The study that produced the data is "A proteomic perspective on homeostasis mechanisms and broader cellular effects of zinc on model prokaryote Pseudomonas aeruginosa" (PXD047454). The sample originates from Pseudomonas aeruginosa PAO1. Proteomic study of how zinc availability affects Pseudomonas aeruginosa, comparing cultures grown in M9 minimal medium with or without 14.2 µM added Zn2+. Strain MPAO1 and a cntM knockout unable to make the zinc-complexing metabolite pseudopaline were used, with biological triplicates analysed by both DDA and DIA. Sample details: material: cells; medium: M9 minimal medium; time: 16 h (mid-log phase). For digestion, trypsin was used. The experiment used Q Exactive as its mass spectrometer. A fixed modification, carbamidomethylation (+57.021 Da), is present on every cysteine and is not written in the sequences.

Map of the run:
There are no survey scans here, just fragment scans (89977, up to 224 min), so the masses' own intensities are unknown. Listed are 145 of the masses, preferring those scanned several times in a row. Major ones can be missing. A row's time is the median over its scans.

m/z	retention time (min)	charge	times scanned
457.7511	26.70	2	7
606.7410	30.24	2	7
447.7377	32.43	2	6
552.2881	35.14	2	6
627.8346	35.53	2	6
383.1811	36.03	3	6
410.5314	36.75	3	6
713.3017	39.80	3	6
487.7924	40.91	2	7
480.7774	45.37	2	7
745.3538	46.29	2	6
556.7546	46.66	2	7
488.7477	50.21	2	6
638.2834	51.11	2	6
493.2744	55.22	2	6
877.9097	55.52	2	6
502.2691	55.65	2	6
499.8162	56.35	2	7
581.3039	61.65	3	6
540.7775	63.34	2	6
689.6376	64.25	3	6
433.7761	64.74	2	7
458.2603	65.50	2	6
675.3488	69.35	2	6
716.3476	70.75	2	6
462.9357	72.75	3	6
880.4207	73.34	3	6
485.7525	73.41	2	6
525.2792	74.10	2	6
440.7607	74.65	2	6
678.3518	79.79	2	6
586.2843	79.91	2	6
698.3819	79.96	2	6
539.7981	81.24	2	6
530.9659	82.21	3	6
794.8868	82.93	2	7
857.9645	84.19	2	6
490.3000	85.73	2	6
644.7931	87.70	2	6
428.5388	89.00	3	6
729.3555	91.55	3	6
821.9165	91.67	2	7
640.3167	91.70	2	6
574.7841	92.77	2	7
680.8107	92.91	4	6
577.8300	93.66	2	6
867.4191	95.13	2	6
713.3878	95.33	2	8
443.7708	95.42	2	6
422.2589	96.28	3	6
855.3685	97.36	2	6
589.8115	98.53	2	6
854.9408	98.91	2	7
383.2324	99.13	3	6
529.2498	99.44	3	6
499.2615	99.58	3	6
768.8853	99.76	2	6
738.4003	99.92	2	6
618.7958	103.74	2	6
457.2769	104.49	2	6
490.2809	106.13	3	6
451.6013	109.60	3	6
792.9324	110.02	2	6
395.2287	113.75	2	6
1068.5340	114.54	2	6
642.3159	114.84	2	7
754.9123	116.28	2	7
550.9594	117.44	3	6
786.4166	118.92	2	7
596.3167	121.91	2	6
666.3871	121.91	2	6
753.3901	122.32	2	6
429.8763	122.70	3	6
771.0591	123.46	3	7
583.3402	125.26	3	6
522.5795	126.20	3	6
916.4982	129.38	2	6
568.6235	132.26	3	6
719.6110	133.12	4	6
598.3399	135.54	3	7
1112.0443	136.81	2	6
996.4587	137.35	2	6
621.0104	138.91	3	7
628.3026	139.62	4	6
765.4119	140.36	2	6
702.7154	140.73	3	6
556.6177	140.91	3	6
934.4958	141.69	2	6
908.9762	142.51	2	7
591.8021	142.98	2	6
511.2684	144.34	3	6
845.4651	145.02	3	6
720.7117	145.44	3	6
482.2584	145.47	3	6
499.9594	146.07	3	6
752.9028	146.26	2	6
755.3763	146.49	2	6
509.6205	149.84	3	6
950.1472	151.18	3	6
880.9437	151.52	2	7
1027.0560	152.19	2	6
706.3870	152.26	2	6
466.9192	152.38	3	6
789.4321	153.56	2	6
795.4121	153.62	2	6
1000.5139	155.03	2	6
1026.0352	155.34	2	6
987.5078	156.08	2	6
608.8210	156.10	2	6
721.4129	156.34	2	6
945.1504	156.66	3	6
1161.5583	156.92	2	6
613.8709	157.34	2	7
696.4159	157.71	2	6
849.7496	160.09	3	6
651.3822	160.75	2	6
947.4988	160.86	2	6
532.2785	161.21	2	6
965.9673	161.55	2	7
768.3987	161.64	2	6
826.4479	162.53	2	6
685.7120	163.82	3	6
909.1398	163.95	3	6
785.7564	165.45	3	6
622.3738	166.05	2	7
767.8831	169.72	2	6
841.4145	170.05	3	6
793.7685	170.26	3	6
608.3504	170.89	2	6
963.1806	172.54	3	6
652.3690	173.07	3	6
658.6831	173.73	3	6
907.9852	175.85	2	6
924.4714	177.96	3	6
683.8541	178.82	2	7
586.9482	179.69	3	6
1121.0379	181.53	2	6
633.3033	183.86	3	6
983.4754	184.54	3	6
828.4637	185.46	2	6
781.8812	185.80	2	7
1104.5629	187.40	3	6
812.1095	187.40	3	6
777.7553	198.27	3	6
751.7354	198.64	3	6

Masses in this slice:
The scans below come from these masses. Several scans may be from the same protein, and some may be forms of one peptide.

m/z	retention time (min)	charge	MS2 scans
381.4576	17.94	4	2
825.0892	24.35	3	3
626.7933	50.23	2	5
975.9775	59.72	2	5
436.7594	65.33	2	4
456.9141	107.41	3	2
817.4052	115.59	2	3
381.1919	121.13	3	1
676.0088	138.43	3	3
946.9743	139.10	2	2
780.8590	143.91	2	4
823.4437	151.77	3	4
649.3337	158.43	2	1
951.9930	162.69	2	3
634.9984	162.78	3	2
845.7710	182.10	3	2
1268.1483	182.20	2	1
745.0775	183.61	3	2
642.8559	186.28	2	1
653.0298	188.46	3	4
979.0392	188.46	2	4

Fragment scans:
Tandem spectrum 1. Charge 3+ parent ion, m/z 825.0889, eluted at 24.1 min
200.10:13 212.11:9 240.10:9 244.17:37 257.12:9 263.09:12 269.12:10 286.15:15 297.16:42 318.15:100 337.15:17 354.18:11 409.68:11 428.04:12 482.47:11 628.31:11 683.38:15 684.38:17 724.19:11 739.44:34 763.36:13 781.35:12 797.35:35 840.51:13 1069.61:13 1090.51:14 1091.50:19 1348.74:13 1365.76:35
Shortlist:
- QPQQNGQAQQPAQTQTPAQAKPK 90%
Protein: SPOR domain-containing protein (PA5052, Q9HUC7)
Annotation: 200.10 [int QA] | 244.17 [y2] | 257.12 [int QQ] | 297.16 [int QPA] | 337.15 [b3-NH3] | 354.18 [b3] | 683.38 [y13 2+] | 739.44 [y7] | 763.36 [b7-H2O] | 781.35 [b7] | 840.51 [y8] | 1069.61 [y10] | 1090.51 [b10-H2O] | 1091.50 [b10-NH3] | 1348.74 [y13-NH3] | 1365.76 [y13]

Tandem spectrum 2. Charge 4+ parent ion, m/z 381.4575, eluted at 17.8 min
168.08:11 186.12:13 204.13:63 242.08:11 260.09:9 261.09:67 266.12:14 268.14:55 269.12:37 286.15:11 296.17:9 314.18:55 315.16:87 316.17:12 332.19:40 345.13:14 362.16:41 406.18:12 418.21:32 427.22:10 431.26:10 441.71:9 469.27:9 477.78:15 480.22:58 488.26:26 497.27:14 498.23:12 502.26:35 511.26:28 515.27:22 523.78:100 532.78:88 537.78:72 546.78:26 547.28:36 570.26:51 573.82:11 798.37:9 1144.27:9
Shortlist:
- ERPDAQRPAAVQGK 99%
Protein: SPOR domain-containing protein (PA5052, Q9HUC7)
Annotation: 186.12 [y2-H2O] | 204.13 [y2] | 268.14 [b2-H2O] | 269.12 [b2-NH3] | 286.15 [b2] | 314.18 [y3-H2O] | 315.16 [y3-NH3] | 332.19 [y3] | 418.21 [b7-H2O 2+] | 427.22 [b7 2+] | 431.26 [y4] | 469.27 [y9-NH3 2+] | 477.78 [y9 2+] | 480.22 [b4-H2O] | 498.23 [b4] | 502.26 [b9-H2O 2+] | 511.26 [b9 2+] | 537.78 [b10-H2O 2+] | 546.78 [b10 2+]

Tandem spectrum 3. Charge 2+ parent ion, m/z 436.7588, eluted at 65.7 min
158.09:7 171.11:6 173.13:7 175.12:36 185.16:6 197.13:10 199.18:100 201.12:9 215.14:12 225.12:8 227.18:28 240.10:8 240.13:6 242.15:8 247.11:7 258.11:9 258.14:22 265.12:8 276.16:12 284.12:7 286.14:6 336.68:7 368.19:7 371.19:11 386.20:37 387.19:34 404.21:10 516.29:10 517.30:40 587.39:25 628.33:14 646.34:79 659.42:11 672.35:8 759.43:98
Shortlist:
- LLEIQEK 99%
Protein: Ribosomal RNA large subunit methyltransferase E (rlmE, P95454)
Annotation: 199.18 [a2] | 227.18 [b2] | 240.10 [int QE-H2O] | 242.15 [int IQ] | 258.11 [int QE] | 258.14 [y2-H2O] | 276.16 [y2] | 371.19 [int EIQ] | 386.20 [y3-H2O] | 387.19 [y3-NH3] | 404.21 [y3] | 517.30 [y4] | 628.33 [y5-H2O] | 646.34 [y5]

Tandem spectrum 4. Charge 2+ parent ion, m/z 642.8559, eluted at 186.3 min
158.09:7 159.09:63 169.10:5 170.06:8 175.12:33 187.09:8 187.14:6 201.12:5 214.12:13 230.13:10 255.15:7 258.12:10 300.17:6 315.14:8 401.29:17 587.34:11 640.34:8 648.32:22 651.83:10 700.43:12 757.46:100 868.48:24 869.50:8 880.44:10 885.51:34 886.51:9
Shortlist:
- AAAWQGLADLLR 99%
Protein: Probable transcriptional regulator (PA1760, Q9I2X9)
Annotation: 158.09 [y1-NH3] | 159.09 [immonium W] | 175.12 [y1] | 214.12 [b3] | 230.13 [int AW-CO] | 258.12 [int AW] | 315.14 [int WQ] | 401.29 [y3] | 587.34 [y5] | 700.43 [y6] | 757.46 [y7] | 868.48 [y8-NH3] | 885.51 [y8]

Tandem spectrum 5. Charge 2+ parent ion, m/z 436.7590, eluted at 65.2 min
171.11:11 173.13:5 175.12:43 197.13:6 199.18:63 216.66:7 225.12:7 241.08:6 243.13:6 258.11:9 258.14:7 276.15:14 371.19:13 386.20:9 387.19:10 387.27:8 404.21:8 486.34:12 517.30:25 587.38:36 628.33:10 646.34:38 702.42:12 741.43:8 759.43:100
Same precursor as scan 3. The peaks in common include scan 3's y2, y3, y4 and y5.
Shortlist:
- LLEIQEK 99%
Protein: Ribosomal RNA large subunit methyltransferase E (rlmE, P95454)
Annotation: 199.18 [a2] | 225.12 [int LE-H2O] | 243.13 [int LE] | 258.11 [int QE] | 258.14 [y2-H2O] | 276.15 [y2] | 371.19 [int EIQ] | 386.20 [y3-H2O] | 387.19 [y3-NH3] | 404.21 [y3] | 517.30 [y4] | 628.33 [y5-H2O] | 646.34 [y5]
Probably co-isolated: IGDTVVIR (2+, m/z 436.76): 171.11 [b2] | 175.12 [y1] | 387.27 [y3] | 486.34 [y4] | 587.38 [y5] | 702.42 [y6] | 759.43 [y7]

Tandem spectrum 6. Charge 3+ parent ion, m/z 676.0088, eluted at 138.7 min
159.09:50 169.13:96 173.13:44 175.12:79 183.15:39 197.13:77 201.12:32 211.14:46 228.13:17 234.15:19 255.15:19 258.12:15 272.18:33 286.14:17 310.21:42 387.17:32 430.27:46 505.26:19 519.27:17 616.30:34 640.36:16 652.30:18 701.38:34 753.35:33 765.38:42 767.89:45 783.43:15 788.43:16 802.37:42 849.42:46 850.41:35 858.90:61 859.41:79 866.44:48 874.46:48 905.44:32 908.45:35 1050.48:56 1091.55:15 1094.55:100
Shortlist:
- LPVIADADHGYGNALNVMR 90%
Protein: Oxaloacetate decarboxylase (PA4872, Q9HUU1)
Annotation: 175.12 [y1] | 183.15 [a2] | 211.14 [b2] | 310.21 [b3] | 519.27 [y4] | 616.30 [y11 2+] | 802.37 [y15 2+] | 850.41 [y16-NH3 2+] | 858.90 [y16 2+] | 859.41 [y16 2+ isotope] | 874.46 [y8] | 908.45 [y17 2+] | 1094.55 [y10]

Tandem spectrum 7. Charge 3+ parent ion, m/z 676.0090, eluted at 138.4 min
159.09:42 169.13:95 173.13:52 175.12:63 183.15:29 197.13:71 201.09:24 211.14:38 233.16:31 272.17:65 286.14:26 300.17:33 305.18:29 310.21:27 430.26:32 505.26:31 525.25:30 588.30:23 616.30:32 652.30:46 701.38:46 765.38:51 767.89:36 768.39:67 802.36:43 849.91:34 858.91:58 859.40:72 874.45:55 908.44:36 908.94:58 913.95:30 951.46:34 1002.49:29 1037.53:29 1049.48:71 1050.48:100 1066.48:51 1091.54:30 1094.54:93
Same precursor as scan 6 and at about the same time. Recurring here: that scan's b3, y1, y8, y10, y11 2+, y15 2+, y16 2+ and y17 2+.
Shortlist:
- LPVIADADHGYGNALNVMR 90%
Protein: Oxaloacetate decarboxylase (PA4872, Q9HUU1)
Annotation: 175.12 [y1] | 183.15 [a2] | 211.14 [b2] | 310.21 [b3] | 616.30 [y11 2+] | 802.36 [y15 2+] | 849.91 [y16-H2O 2+] | 858.91 [y16 2+] | 859.40 [y16 2+ isotope] | 874.45 [y8] | 908.44 [y17 2+] | 908.94 [y17 2+ isotope] | 1037.53 [y9] | 1094.54 [y10]

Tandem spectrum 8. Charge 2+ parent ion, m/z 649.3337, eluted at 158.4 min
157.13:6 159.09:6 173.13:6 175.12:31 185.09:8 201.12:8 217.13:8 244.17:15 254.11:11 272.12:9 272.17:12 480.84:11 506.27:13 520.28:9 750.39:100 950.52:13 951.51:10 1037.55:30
Shortlist:
- YPSSLPFPFSR 99%
Protein: RidA family protein (PA3123, Q9HZA1)
Annotation: 173.13 [int SL-CO] | 175.12 [y1] | 185.09 [int PS] | 201.12 [int SL] | 254.11 [int PSS-H2O] | 272.12 [int PSS] | 506.27 [y4] | 750.39 [y6] | 950.52 [y8] | 1037.55 [y9]

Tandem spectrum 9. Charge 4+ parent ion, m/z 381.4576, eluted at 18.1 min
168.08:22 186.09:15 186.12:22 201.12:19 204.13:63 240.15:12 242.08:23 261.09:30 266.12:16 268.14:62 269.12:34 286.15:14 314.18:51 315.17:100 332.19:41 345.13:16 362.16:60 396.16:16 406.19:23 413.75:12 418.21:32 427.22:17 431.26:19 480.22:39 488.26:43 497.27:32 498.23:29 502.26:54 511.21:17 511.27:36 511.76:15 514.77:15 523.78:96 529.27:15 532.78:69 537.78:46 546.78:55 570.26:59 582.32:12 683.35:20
Same precursor as scan 2 and at about the same time. Recurring here: scan 2's b2, b4, b7 2+, b10 2+, y2, y3 and y4.
Shortlist:
- ERPDAQRPAAVQGK 99%
Protein: SPOR domain-containing protein (PA5052, Q9HUC7)
Annotation: 186.09 [int QG] | 186.12 [y2-H2O] | 204.13 [y2] | 268.14 [b2-H2O] | 269.12 [b2-NH3] | 286.15 [b2] | 314.18 [y3-H2O] | 315.17 [y3-NH3] | 332.19 [y3] | 413.75 [y8 2+] | 418.21 [b7-H2O 2+] | 427.22 [b7 2+] | 431.26 [y4] | 480.22 [b4-H2O] | 498.23 [b4] | 502.26 [b9-H2O 2+] | 537.78 [b10-H2O 2+] | 546.78 [b10 2+]

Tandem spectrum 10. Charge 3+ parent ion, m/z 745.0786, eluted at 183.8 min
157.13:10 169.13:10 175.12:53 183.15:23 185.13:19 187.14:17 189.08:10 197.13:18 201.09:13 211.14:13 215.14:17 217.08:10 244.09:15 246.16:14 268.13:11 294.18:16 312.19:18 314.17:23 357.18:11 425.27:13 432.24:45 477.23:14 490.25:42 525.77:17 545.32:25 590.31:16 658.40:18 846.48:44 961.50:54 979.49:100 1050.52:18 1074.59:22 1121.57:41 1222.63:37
Shortlist:
- STPLTLIATITAAPGHAEALER 90%
Protein: ABM domain-containing protein (PA3566, Q9HY51)
Annotation: 175.12 [y1] | 183.15 [int PL-CO] | 187.14 [int LT-CO] | 189.08 [b2] | 197.13 [int LT-H2O] | 201.09 [int AE] | 211.14 [int PL] | 215.14 [int LT] | 268.13 [b3-H2O] | 294.18 [int TPL-H2O] | 312.19 [int TPL] | 425.27 [int PLTL] | 490.25 [y9 2+] | 525.77 [y10 2+] | 979.49 [y9] | 1050.52 [y10] | 1121.57 [y11] | 1222.63 [y12]
Probably co-isolated: IAEYLGADQEALDTSLLWAR (3+, m/z 745.71): 185.13 [b2] | 246.16 [y2] | 314.17 [b3] | 432.24 [y3] | 477.23 [b4] | 545.32 [y4] | 590.31 [b5] | 658.40 [y5] | 846.48 [y7] | 961.50 [y8] | 1074.59 [y9]

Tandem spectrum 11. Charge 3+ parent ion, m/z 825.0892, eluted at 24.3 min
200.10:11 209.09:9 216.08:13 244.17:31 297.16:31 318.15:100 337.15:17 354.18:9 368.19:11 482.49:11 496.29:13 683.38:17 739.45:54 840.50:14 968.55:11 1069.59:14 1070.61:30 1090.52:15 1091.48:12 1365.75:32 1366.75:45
The same precursor as scan 1 and at about the same time. Recurring here: scan 1's b3, y2, y7, y8, y10, y13 and y13 2+.
Shortlist:
- QPQQNGQAQQPAQTQTPAQAKPK 90%
Protein: SPOR domain-containing protein (PA5052, Q9HUC7)
Annotation: 200.10 [int QA] | 209.09 [b2-NH3] | 244.17 [y2] | 297.16 [int QPA] | 337.15 [b3-NH3] | 354.18 [b3] | 368.19 [int PAQA] | 496.29 [int PAQAK] | 683.38 [y13 2+] | 739.45 [y7] | 840.50 [y8] | 968.55 [y9] | 1069.59 [y10] | 1091.48 [b10-NH3] | 1365.75 [y13] | 1366.75 [y13 isotope]

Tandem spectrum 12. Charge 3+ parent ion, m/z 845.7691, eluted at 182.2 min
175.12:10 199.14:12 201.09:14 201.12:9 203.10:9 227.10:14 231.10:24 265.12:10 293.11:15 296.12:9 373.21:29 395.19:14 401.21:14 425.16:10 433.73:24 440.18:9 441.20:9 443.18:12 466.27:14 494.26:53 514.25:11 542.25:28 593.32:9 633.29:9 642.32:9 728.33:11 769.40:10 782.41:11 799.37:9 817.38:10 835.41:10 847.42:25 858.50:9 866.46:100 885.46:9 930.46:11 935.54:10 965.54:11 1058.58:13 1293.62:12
Shortlist:
- YEFYTLLPESEVVVPPEAVPEK 90%
Protein: SPOR domain-containing protein (PA5052, Q9HUC7)
Annotation: 265.12 [a2] | 293.11 [b2] | 373.21 [y3] | 395.19 [int PPEA] | 433.73 [y8 2+] | 440.18 [b3] | 443.18 [int PESE] | 494.26 [int PPEAV] | 542.25 [int PESEV] | 769.40 [y7] | 799.37 [b6-H2O] | 817.38 [b6] | 866.46 [y8] | 930.46 [b7] | 965.54 [y9]

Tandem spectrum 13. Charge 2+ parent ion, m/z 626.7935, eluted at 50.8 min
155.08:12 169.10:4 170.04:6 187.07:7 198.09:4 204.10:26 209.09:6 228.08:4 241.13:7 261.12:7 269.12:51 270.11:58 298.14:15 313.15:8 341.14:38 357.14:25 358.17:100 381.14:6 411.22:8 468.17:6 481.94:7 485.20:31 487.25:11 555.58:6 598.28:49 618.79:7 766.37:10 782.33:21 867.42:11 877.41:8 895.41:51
Shortlist:
- LPSGDQPAEPGNA 90%
Protein: RNA-binding protein Hfq (hfq, Q9HUM0)
Annotation: 155.08 [int PG] | 169.10 [int PA] | 187.07 [y2-NH3] | 204.10 [y2] | 261.12 [y3] | 269.12 [int PGN] | 298.14 [int PAE] | 341.14 [y4-NH3] | 357.14 [int PSGD] | 358.17 [y4] | 485.20 [int PSGDQ] | 598.28 [b6] | 766.37 [b8] | 867.42 [a9] | 877.41 [b9-H2O] | 895.41 [b9]

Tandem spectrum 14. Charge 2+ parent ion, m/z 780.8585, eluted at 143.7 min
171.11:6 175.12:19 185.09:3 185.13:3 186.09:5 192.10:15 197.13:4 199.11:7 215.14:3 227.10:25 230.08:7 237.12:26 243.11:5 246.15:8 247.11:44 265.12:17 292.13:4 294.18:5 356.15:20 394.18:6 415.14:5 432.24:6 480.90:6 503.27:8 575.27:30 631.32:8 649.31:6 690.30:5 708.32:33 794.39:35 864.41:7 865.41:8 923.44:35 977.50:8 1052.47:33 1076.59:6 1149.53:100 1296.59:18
Shortlist:
- YTFPEEYQAWAR 99%
Protein: Oxaloacetate decarboxylase (PA4872, Q9HUU1)
Annotation: 175.12 [y1] | 199.11 [int PE-CO] | 227.10 [int PE] | 237.12 [a2] | 246.15 [y2] | 247.11 [b2-H2O] | 265.12 [b2] | 292.13 [int YQ] | 356.15 [int PEE] | 394.18 [b3-H2O] | 432.24 [y3] | 503.27 [y4] | 575.27 [y9 2+] | 631.32 [y5] | 794.39 [y6] | 923.44 [y7] | 1052.47 [y8] | 1149.53 [y9] | 1296.59 [y10]

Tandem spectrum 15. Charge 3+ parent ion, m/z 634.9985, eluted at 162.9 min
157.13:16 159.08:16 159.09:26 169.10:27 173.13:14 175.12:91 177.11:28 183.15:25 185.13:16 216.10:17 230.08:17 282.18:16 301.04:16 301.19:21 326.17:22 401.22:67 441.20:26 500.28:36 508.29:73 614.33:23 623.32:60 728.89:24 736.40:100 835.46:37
Shortlist:
- IASDLPIDDQVLDYAVR 45%
- IASDLPLDDQVLDYAVR 45%
The sequence fits with Ile and with Leu.
Protein: AAA+ ATPase domain-containing protein (PA4322, Q9HW79)
Annotation (first sequence): 157.13 [a2] | 159.08 [int AS] | 175.12 [y1] | 185.13 [b2] | 326.17 [int DLP] | 441.20 [int PIDD] | 500.28 [b5] | 508.29 [y4] | 623.32 [y5] | 736.40 [y6] | 835.46 [y7]

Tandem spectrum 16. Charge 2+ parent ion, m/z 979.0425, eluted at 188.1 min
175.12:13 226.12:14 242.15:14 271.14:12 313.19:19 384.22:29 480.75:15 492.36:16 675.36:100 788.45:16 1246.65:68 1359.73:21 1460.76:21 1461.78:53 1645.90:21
Shortlist:
- AGIAALTIEDTLLPAQFGR 99%
Protein: Oxaloacetate decarboxylase (PA4872, Q9HUU1)
Annotation: 175.12 [y1] | 242.15 [b3] | 313.19 [b4] | 384.22 [b5] | 675.36 [y6] | 788.45 [y7] | 1246.65 [y11] | 1359.73 [y12] | 1460.76 [y13]

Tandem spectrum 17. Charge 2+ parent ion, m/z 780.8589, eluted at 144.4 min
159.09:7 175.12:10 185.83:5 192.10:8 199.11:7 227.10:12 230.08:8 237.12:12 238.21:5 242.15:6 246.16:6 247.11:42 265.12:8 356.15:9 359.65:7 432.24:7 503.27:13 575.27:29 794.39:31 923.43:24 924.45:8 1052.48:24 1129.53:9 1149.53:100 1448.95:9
The same precursor as scan 14. Shared peaks include that scan's y2, y3, y4, y6, y7, y8, y9 and y9 2+.
Shortlist:
- YTFPEEYQAWAR 99%
Protein: Oxaloacetate decarboxylase (PA4872, Q9HUU1)
Annotation: 159.09 [immonium W] | 175.12 [y1] | 199.11 [int PE-CO] | 227.10 [int PE] | 237.12 [a2] | 246.16 [y2] | 247.11 [b2-H2O] | 265.12 [b2] | 356.15 [int PEE] | 432.24 [y3] | 503.27 [y4] | 575.27 [y9 2+] | 794.39 [y6] | 923.43 [y7] | 1052.48 [y8] | 1149.53 [y9]

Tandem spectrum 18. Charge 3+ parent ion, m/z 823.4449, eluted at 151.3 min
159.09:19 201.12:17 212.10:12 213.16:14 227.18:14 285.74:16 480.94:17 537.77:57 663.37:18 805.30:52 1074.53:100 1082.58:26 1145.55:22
Shortlist:
- ILRPGMTVVDLGAAPGGWSQVTSR 60%
- other 40%
Protein: Ribosomal RNA large subunit methyltransferase E (rlmE, P95454), if the peptide is right
Annotation: 159.09 [immonium W] | 201.12 [int TV] | 212.10 [int PGG] | 227.18 [b2] | 537.77 [y10 2+] | 1074.53 [y10] | 1082.58 [b10]

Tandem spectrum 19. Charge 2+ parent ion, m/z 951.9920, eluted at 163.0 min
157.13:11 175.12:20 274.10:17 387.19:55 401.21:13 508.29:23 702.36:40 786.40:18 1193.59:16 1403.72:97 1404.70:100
Shortlist:
- IASDLPIDDQVLDYAVR 45%
- IASDLPLDDQVLDYAVR 45%
The sequence fits with Ile and with Leu.
Protein: AAA+ ATPase domain-containing protein (PA4322, Q9HW79)
Annotation (first sequence): 157.13 [a2] | 175.12 [y1] | 274.10 [int ASD] | 387.19 [b4] | 508.29 [y4] | 702.36 [y12 2+] | 1193.59 [y10] | 1403.72 [y12]

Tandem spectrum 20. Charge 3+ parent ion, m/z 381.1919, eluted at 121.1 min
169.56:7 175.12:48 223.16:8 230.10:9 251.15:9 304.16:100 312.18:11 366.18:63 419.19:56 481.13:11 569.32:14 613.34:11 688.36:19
Shortlist:
- DLHLPFDER 99%
Protein: histidine kinase (cbrA, Q9HV74)
Annotation: 175.12 [y1] | 223.16 [int LH-CO] | 251.15 [int LH] | 304.16 [y2] | 366.18 [b3] | 419.19 [y3]

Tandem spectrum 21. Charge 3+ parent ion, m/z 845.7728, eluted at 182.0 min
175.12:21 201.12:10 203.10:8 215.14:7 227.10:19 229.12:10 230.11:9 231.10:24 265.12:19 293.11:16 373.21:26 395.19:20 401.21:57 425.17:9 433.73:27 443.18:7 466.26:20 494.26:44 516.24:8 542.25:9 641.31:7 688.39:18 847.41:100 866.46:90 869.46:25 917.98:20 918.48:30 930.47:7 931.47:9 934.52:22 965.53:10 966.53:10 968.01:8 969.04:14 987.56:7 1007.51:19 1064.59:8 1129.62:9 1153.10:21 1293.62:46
Same precursor as scan 12 and at about the same time. The peaks in common include scan 12's b2, b7, y3, y8, y8 2+ and y9.
Shortlist:
- YEFYTLLPESEVVVPPEAVPEK 90%
Protein: SPOR domain-containing protein (PA5052, Q9HUC7)
Annotation: 265.12 [a2] | 293.11 [b2] | 373.21 [y3] | 395.19 [int PPEA] | 433.73 [y8 2+] | 443.18 [int PESE] | 494.26 [int PPEAV] | 542.25 [int PESEV] | 641.31 [int PESEVV] | 866.46 [y8] | 930.47 [b7] | 965.53 [y9] | 966.53 [y9 isotope] | 1064.59 [y10]

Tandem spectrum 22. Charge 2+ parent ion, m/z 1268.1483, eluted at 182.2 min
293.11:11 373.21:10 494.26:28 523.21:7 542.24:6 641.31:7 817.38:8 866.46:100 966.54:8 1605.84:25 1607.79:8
Same neutral mass as scan 12, at another charge and at about the same time. Recurring here: that scan's b2, b6, y3 and y8.
Shortlist:
- YEFYTLLPESEVVVPPEAVPEK 60%
- other 40%
Protein: SPOR domain-containing protein (PA5052, Q9HUC7), if the peptide is right
Annotation: 293.11 [b2] | 373.21 [y3] | 494.26 [int PPEAV] | 542.24 [int PESEV] | 641.31 [int PESEVV] | 817.38 [b6] | 866.46 [y8] | 1605.84 [y15]

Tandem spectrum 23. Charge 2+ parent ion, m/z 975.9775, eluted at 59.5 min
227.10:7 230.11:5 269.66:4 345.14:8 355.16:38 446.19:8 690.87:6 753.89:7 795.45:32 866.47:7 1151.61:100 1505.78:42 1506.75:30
Shortlist:
- SEQTPEQPSTAPNPALQR 90%
Protein: AAA+ ATPase domain-containing protein (PA4322, Q9HW79)
Annotation: 227.10 [int PE] | 230.11 [int QT] | 345.14 [b3] | 355.16 [int PEQ] | 446.19 [b4] | 795.45 [y7] | 866.47 [y8] | 1151.61 [y11] | 1505.78 [y14]

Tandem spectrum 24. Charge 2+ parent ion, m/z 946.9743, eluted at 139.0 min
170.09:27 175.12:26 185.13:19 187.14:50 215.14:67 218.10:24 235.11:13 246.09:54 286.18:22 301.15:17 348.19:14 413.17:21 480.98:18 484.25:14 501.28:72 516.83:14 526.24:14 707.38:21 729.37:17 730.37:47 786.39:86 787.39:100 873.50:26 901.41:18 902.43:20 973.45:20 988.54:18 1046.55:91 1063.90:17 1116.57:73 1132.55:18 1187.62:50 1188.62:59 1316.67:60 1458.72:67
Shortlist:
- TLAYQEAGADGICLVGVR 90%
Protein: Oxaloacetate decarboxylase (PA4872, Q9HUU1)
Annotation: 175.12 [y1] | 187.14 [a2] | 215.14 [b2] | 286.18 [b3] | 348.19 [int LAY] | 873.50 [y8] | 1116.57 [y11] | 1187.62 [y12] | 1188.62 [y12 isotope] | 1316.67 [y13]

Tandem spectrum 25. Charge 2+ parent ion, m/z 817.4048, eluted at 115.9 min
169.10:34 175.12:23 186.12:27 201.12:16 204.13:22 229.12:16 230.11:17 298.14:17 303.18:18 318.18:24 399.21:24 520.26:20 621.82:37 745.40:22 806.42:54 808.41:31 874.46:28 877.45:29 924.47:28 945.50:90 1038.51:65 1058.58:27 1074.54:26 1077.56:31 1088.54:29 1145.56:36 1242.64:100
Shortlist:
- IDYPAEAEEQTLVR 99%
Protein: AAA+ ATPase domain-containing protein (PA4322, Q9HW79)
Annotation: 169.10 [int PA] | 175.12 [y1] | 201.12 [a2] | 229.12 [b2] | 298.14 [int PAE] | 621.82 [y11 2+] | 808.41 [prec-H2O 2+] | 874.46 [y7] | 945.50 [y8] | 1074.54 [y9] | 1145.56 [y10] | 1242.64 [y11]
Probably co-isolated: NQRPELWNIYNGK (2+, m/z 816.42): 204.13 [y2] | 318.18 [y3] | 399.21 [b3] | 924.47 [b7] | 1038.51 [b8]

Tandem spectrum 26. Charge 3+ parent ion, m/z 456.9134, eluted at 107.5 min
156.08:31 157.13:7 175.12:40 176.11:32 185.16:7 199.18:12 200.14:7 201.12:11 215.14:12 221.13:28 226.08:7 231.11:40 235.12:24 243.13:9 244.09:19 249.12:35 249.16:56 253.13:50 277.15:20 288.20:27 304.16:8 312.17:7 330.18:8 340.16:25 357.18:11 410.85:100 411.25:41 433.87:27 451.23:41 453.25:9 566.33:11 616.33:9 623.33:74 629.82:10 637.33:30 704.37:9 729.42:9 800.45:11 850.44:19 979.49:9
Shortlist:
- YLIENLPDHVR 99%
Protein: Probable transcriptional regulator (PA1760, Q9I2X9)
Annotation: 175.12 [y1] | 249.16 [a2] | 277.15 [b2] | 312.17 [y5 2+] | 357.18 [int IEN] | 411.25 [y3] | 623.33 [y5] | 850.44 [y7] | 979.49 [y8]

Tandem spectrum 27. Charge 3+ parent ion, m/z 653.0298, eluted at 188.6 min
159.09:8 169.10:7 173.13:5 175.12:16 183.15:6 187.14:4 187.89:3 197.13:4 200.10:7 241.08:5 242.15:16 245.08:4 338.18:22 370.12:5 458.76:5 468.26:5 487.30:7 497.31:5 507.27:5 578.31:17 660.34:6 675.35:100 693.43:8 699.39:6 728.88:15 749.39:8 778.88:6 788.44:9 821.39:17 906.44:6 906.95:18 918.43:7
The same neutral mass as scan 16, at another charge. The peaks in common include scan 16's b3, y1, y6 and y7.
Shortlist:
- AGIAALTIEDTLLPAQFGR 90%
Protein: Oxaloacetate decarboxylase (PA4872, Q9HUU1)
Annotation: 169.10 [int PA] | 175.12 [y1] | 200.10 [int AQ] | 242.15 [b3] | 245.08 [int ED] | 338.18 [y6 2+] | 497.31 [b6] | 507.27 [y4] | 578.31 [y5] | 675.35 [y6] | 693.43 [b8-H2O] | 788.44 [y7]

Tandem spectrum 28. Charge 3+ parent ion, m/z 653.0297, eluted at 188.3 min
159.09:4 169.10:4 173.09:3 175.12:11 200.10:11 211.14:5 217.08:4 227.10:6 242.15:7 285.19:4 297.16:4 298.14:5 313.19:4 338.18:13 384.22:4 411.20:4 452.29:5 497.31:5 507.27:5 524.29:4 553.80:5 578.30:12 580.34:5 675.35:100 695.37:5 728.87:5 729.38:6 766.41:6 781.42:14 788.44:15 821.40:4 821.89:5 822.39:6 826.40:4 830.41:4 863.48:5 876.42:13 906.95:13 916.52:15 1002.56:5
The same precursor as scan 27 and at about the same time. Recurring here: that scan's b3, b6, y1, y4, y5, y6, y6 2+ and y7.
Shortlist:
- AGIAALTIEDTLLPAQFGR 99%
Protein: Oxaloacetate decarboxylase (PA4872, Q9HUU1)
Annotation: 169.10 [int PA] | 175.12 [y1] | 200.10 [int AQ] | 211.14 [int LP] | 217.08 [int DT] | 242.15 [b3] | 285.19 [a4] | 297.16 [int PAQ] | 313.19 [b4] | 338.18 [y6 2+] | 384.22 [b5] | 497.31 [b6] | 507.27 [y4] | 578.30 [y5] | 580.34 [b7-H2O] | 675.35 [y6] | 788.44 [y7] | 1002.56 [y9]

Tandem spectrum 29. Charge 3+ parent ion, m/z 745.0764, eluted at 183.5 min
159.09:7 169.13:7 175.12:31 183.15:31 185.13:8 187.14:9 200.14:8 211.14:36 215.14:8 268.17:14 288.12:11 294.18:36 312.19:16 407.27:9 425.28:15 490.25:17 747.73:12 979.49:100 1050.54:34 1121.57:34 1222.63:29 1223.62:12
The same precursor as scan 10 and at about the same time. Recurring here: that scan's y1, y9, y9 2+, y10, y11 and y12.
Shortlist:
- STPLTLIATITAAPGHAEALER 60%
- other 40%
Protein: ABM domain-containing protein (PA3566, Q9HY51), if the peptide is right
Annotation: 175.12 [y1] | 183.15 [int PL-CO] | 185.13 [int IA] | 187.14 [int LT-CO] | 211.14 [int PL] | 215.14 [int LT] | 294.18 [int TPL-H2O] | 312.19 [int TPL] | 425.28 [int PLTL] | 490.25 [y9 2+] | 979.49 [y9] | 1050.54 [y10] | 1121.57 [y11] | 1222.63 [y12]

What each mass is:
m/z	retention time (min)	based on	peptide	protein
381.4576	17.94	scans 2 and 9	ERPDAQRPAAVQGK	SPOR domain-containing protein (Q9HUC7)
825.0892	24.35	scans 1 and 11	QPQQNGQAQQPAQTQTPAQAKPK	SPOR domain-containing protein (Q9HUC7)
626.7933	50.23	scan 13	LPSGDQPAEPGNA	hfq
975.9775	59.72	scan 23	SEQTPEQPSTAPNPALQR	AAA+ ATPase domain-containing protein (Q9HW79)
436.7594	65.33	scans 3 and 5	LLEIQEK	rlmE
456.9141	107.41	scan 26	YLIENLPDHVR	Probable transcriptional regulator (Q9I2X9)
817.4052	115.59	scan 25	IDYPAEAEEQTLVR	AAA+ ATPase domain-containing protein (Q9HW79)
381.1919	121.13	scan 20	DLHLPFDER	cbrA
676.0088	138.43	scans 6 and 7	LPVIADADHGYGNALNVMR	PA4872
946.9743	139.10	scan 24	TLAYQEAGADGICLVGVR	PA4872
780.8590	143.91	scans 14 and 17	YTFPEEYQAWAR	PA4872
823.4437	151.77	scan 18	ILRPGMTVVDLGAAPGGWSQVTSR (uncertain)	rlmE, if the peptide is right
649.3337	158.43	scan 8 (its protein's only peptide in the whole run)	YPSSLPFPFSR	RidA family protein (Q9HZA1) (rests on one peptide)
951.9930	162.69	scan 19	IASDLPIDDQVLDYAVR (I or L uncertain)	AAA+ ATPase domain-containing protein (Q9HW79)
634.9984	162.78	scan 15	IASDLPIDDQVLDYAVR (I or L uncertain)	AAA+ ATPase domain-containing protein (Q9HW79)
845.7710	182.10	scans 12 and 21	YEFYTLLPESEVVVPPEAVPEK	SPOR domain-containing protein (Q9HUC7)
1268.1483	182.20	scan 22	YEFYTLLPESEVVVPPEAVPEK (uncertain)	SPOR domain-containing protein (Q9HUC7), if the peptide is right
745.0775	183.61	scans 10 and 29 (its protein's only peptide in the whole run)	STPLTLIATITAAPGHAEALER	ABM domain-containing protein (Q9HY51) (rests on one peptide)
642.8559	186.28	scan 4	AAAWQGLADLLR	Probable transcriptional regulator (Q9I2X9)
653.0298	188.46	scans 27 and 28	AGIAALTIEDTLLPAQFGR	PA4872
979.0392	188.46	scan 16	AGIAALTIEDTLLPAQFGR	PA4872

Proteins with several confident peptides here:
- Scans 1, 2, 9, 11, 12 and 21: 3 peptides of SPOR domain-containing protein (PA5052, Q9HUC7). These scans cover residues 56-114 of its 231 residues. Scan 22 may belong here too.
- Scans 4 and 26: 2 peptides of Probable transcriptional regulator (PA1760, Q9I2X9). These scans cover residues 161-171 and 814-825 of its 907 residues.
- Scans 6, 7, 14, 16, 17, 24, 27 and 28: 4 peptides of Oxaloacetate decarboxylase (PA4872, Q9HUU1). These scans cover residues 83-101, 109-127, 174-191 and 269-280 of its 287 residues.
- Scans 15, 19, 23 and 25: 3 peptides of AAA+ ATPase domain-containing protein (PA4322, Q9HW79). These scans cover residues 2-19, 190-203 and 234-250 of its 335 residues.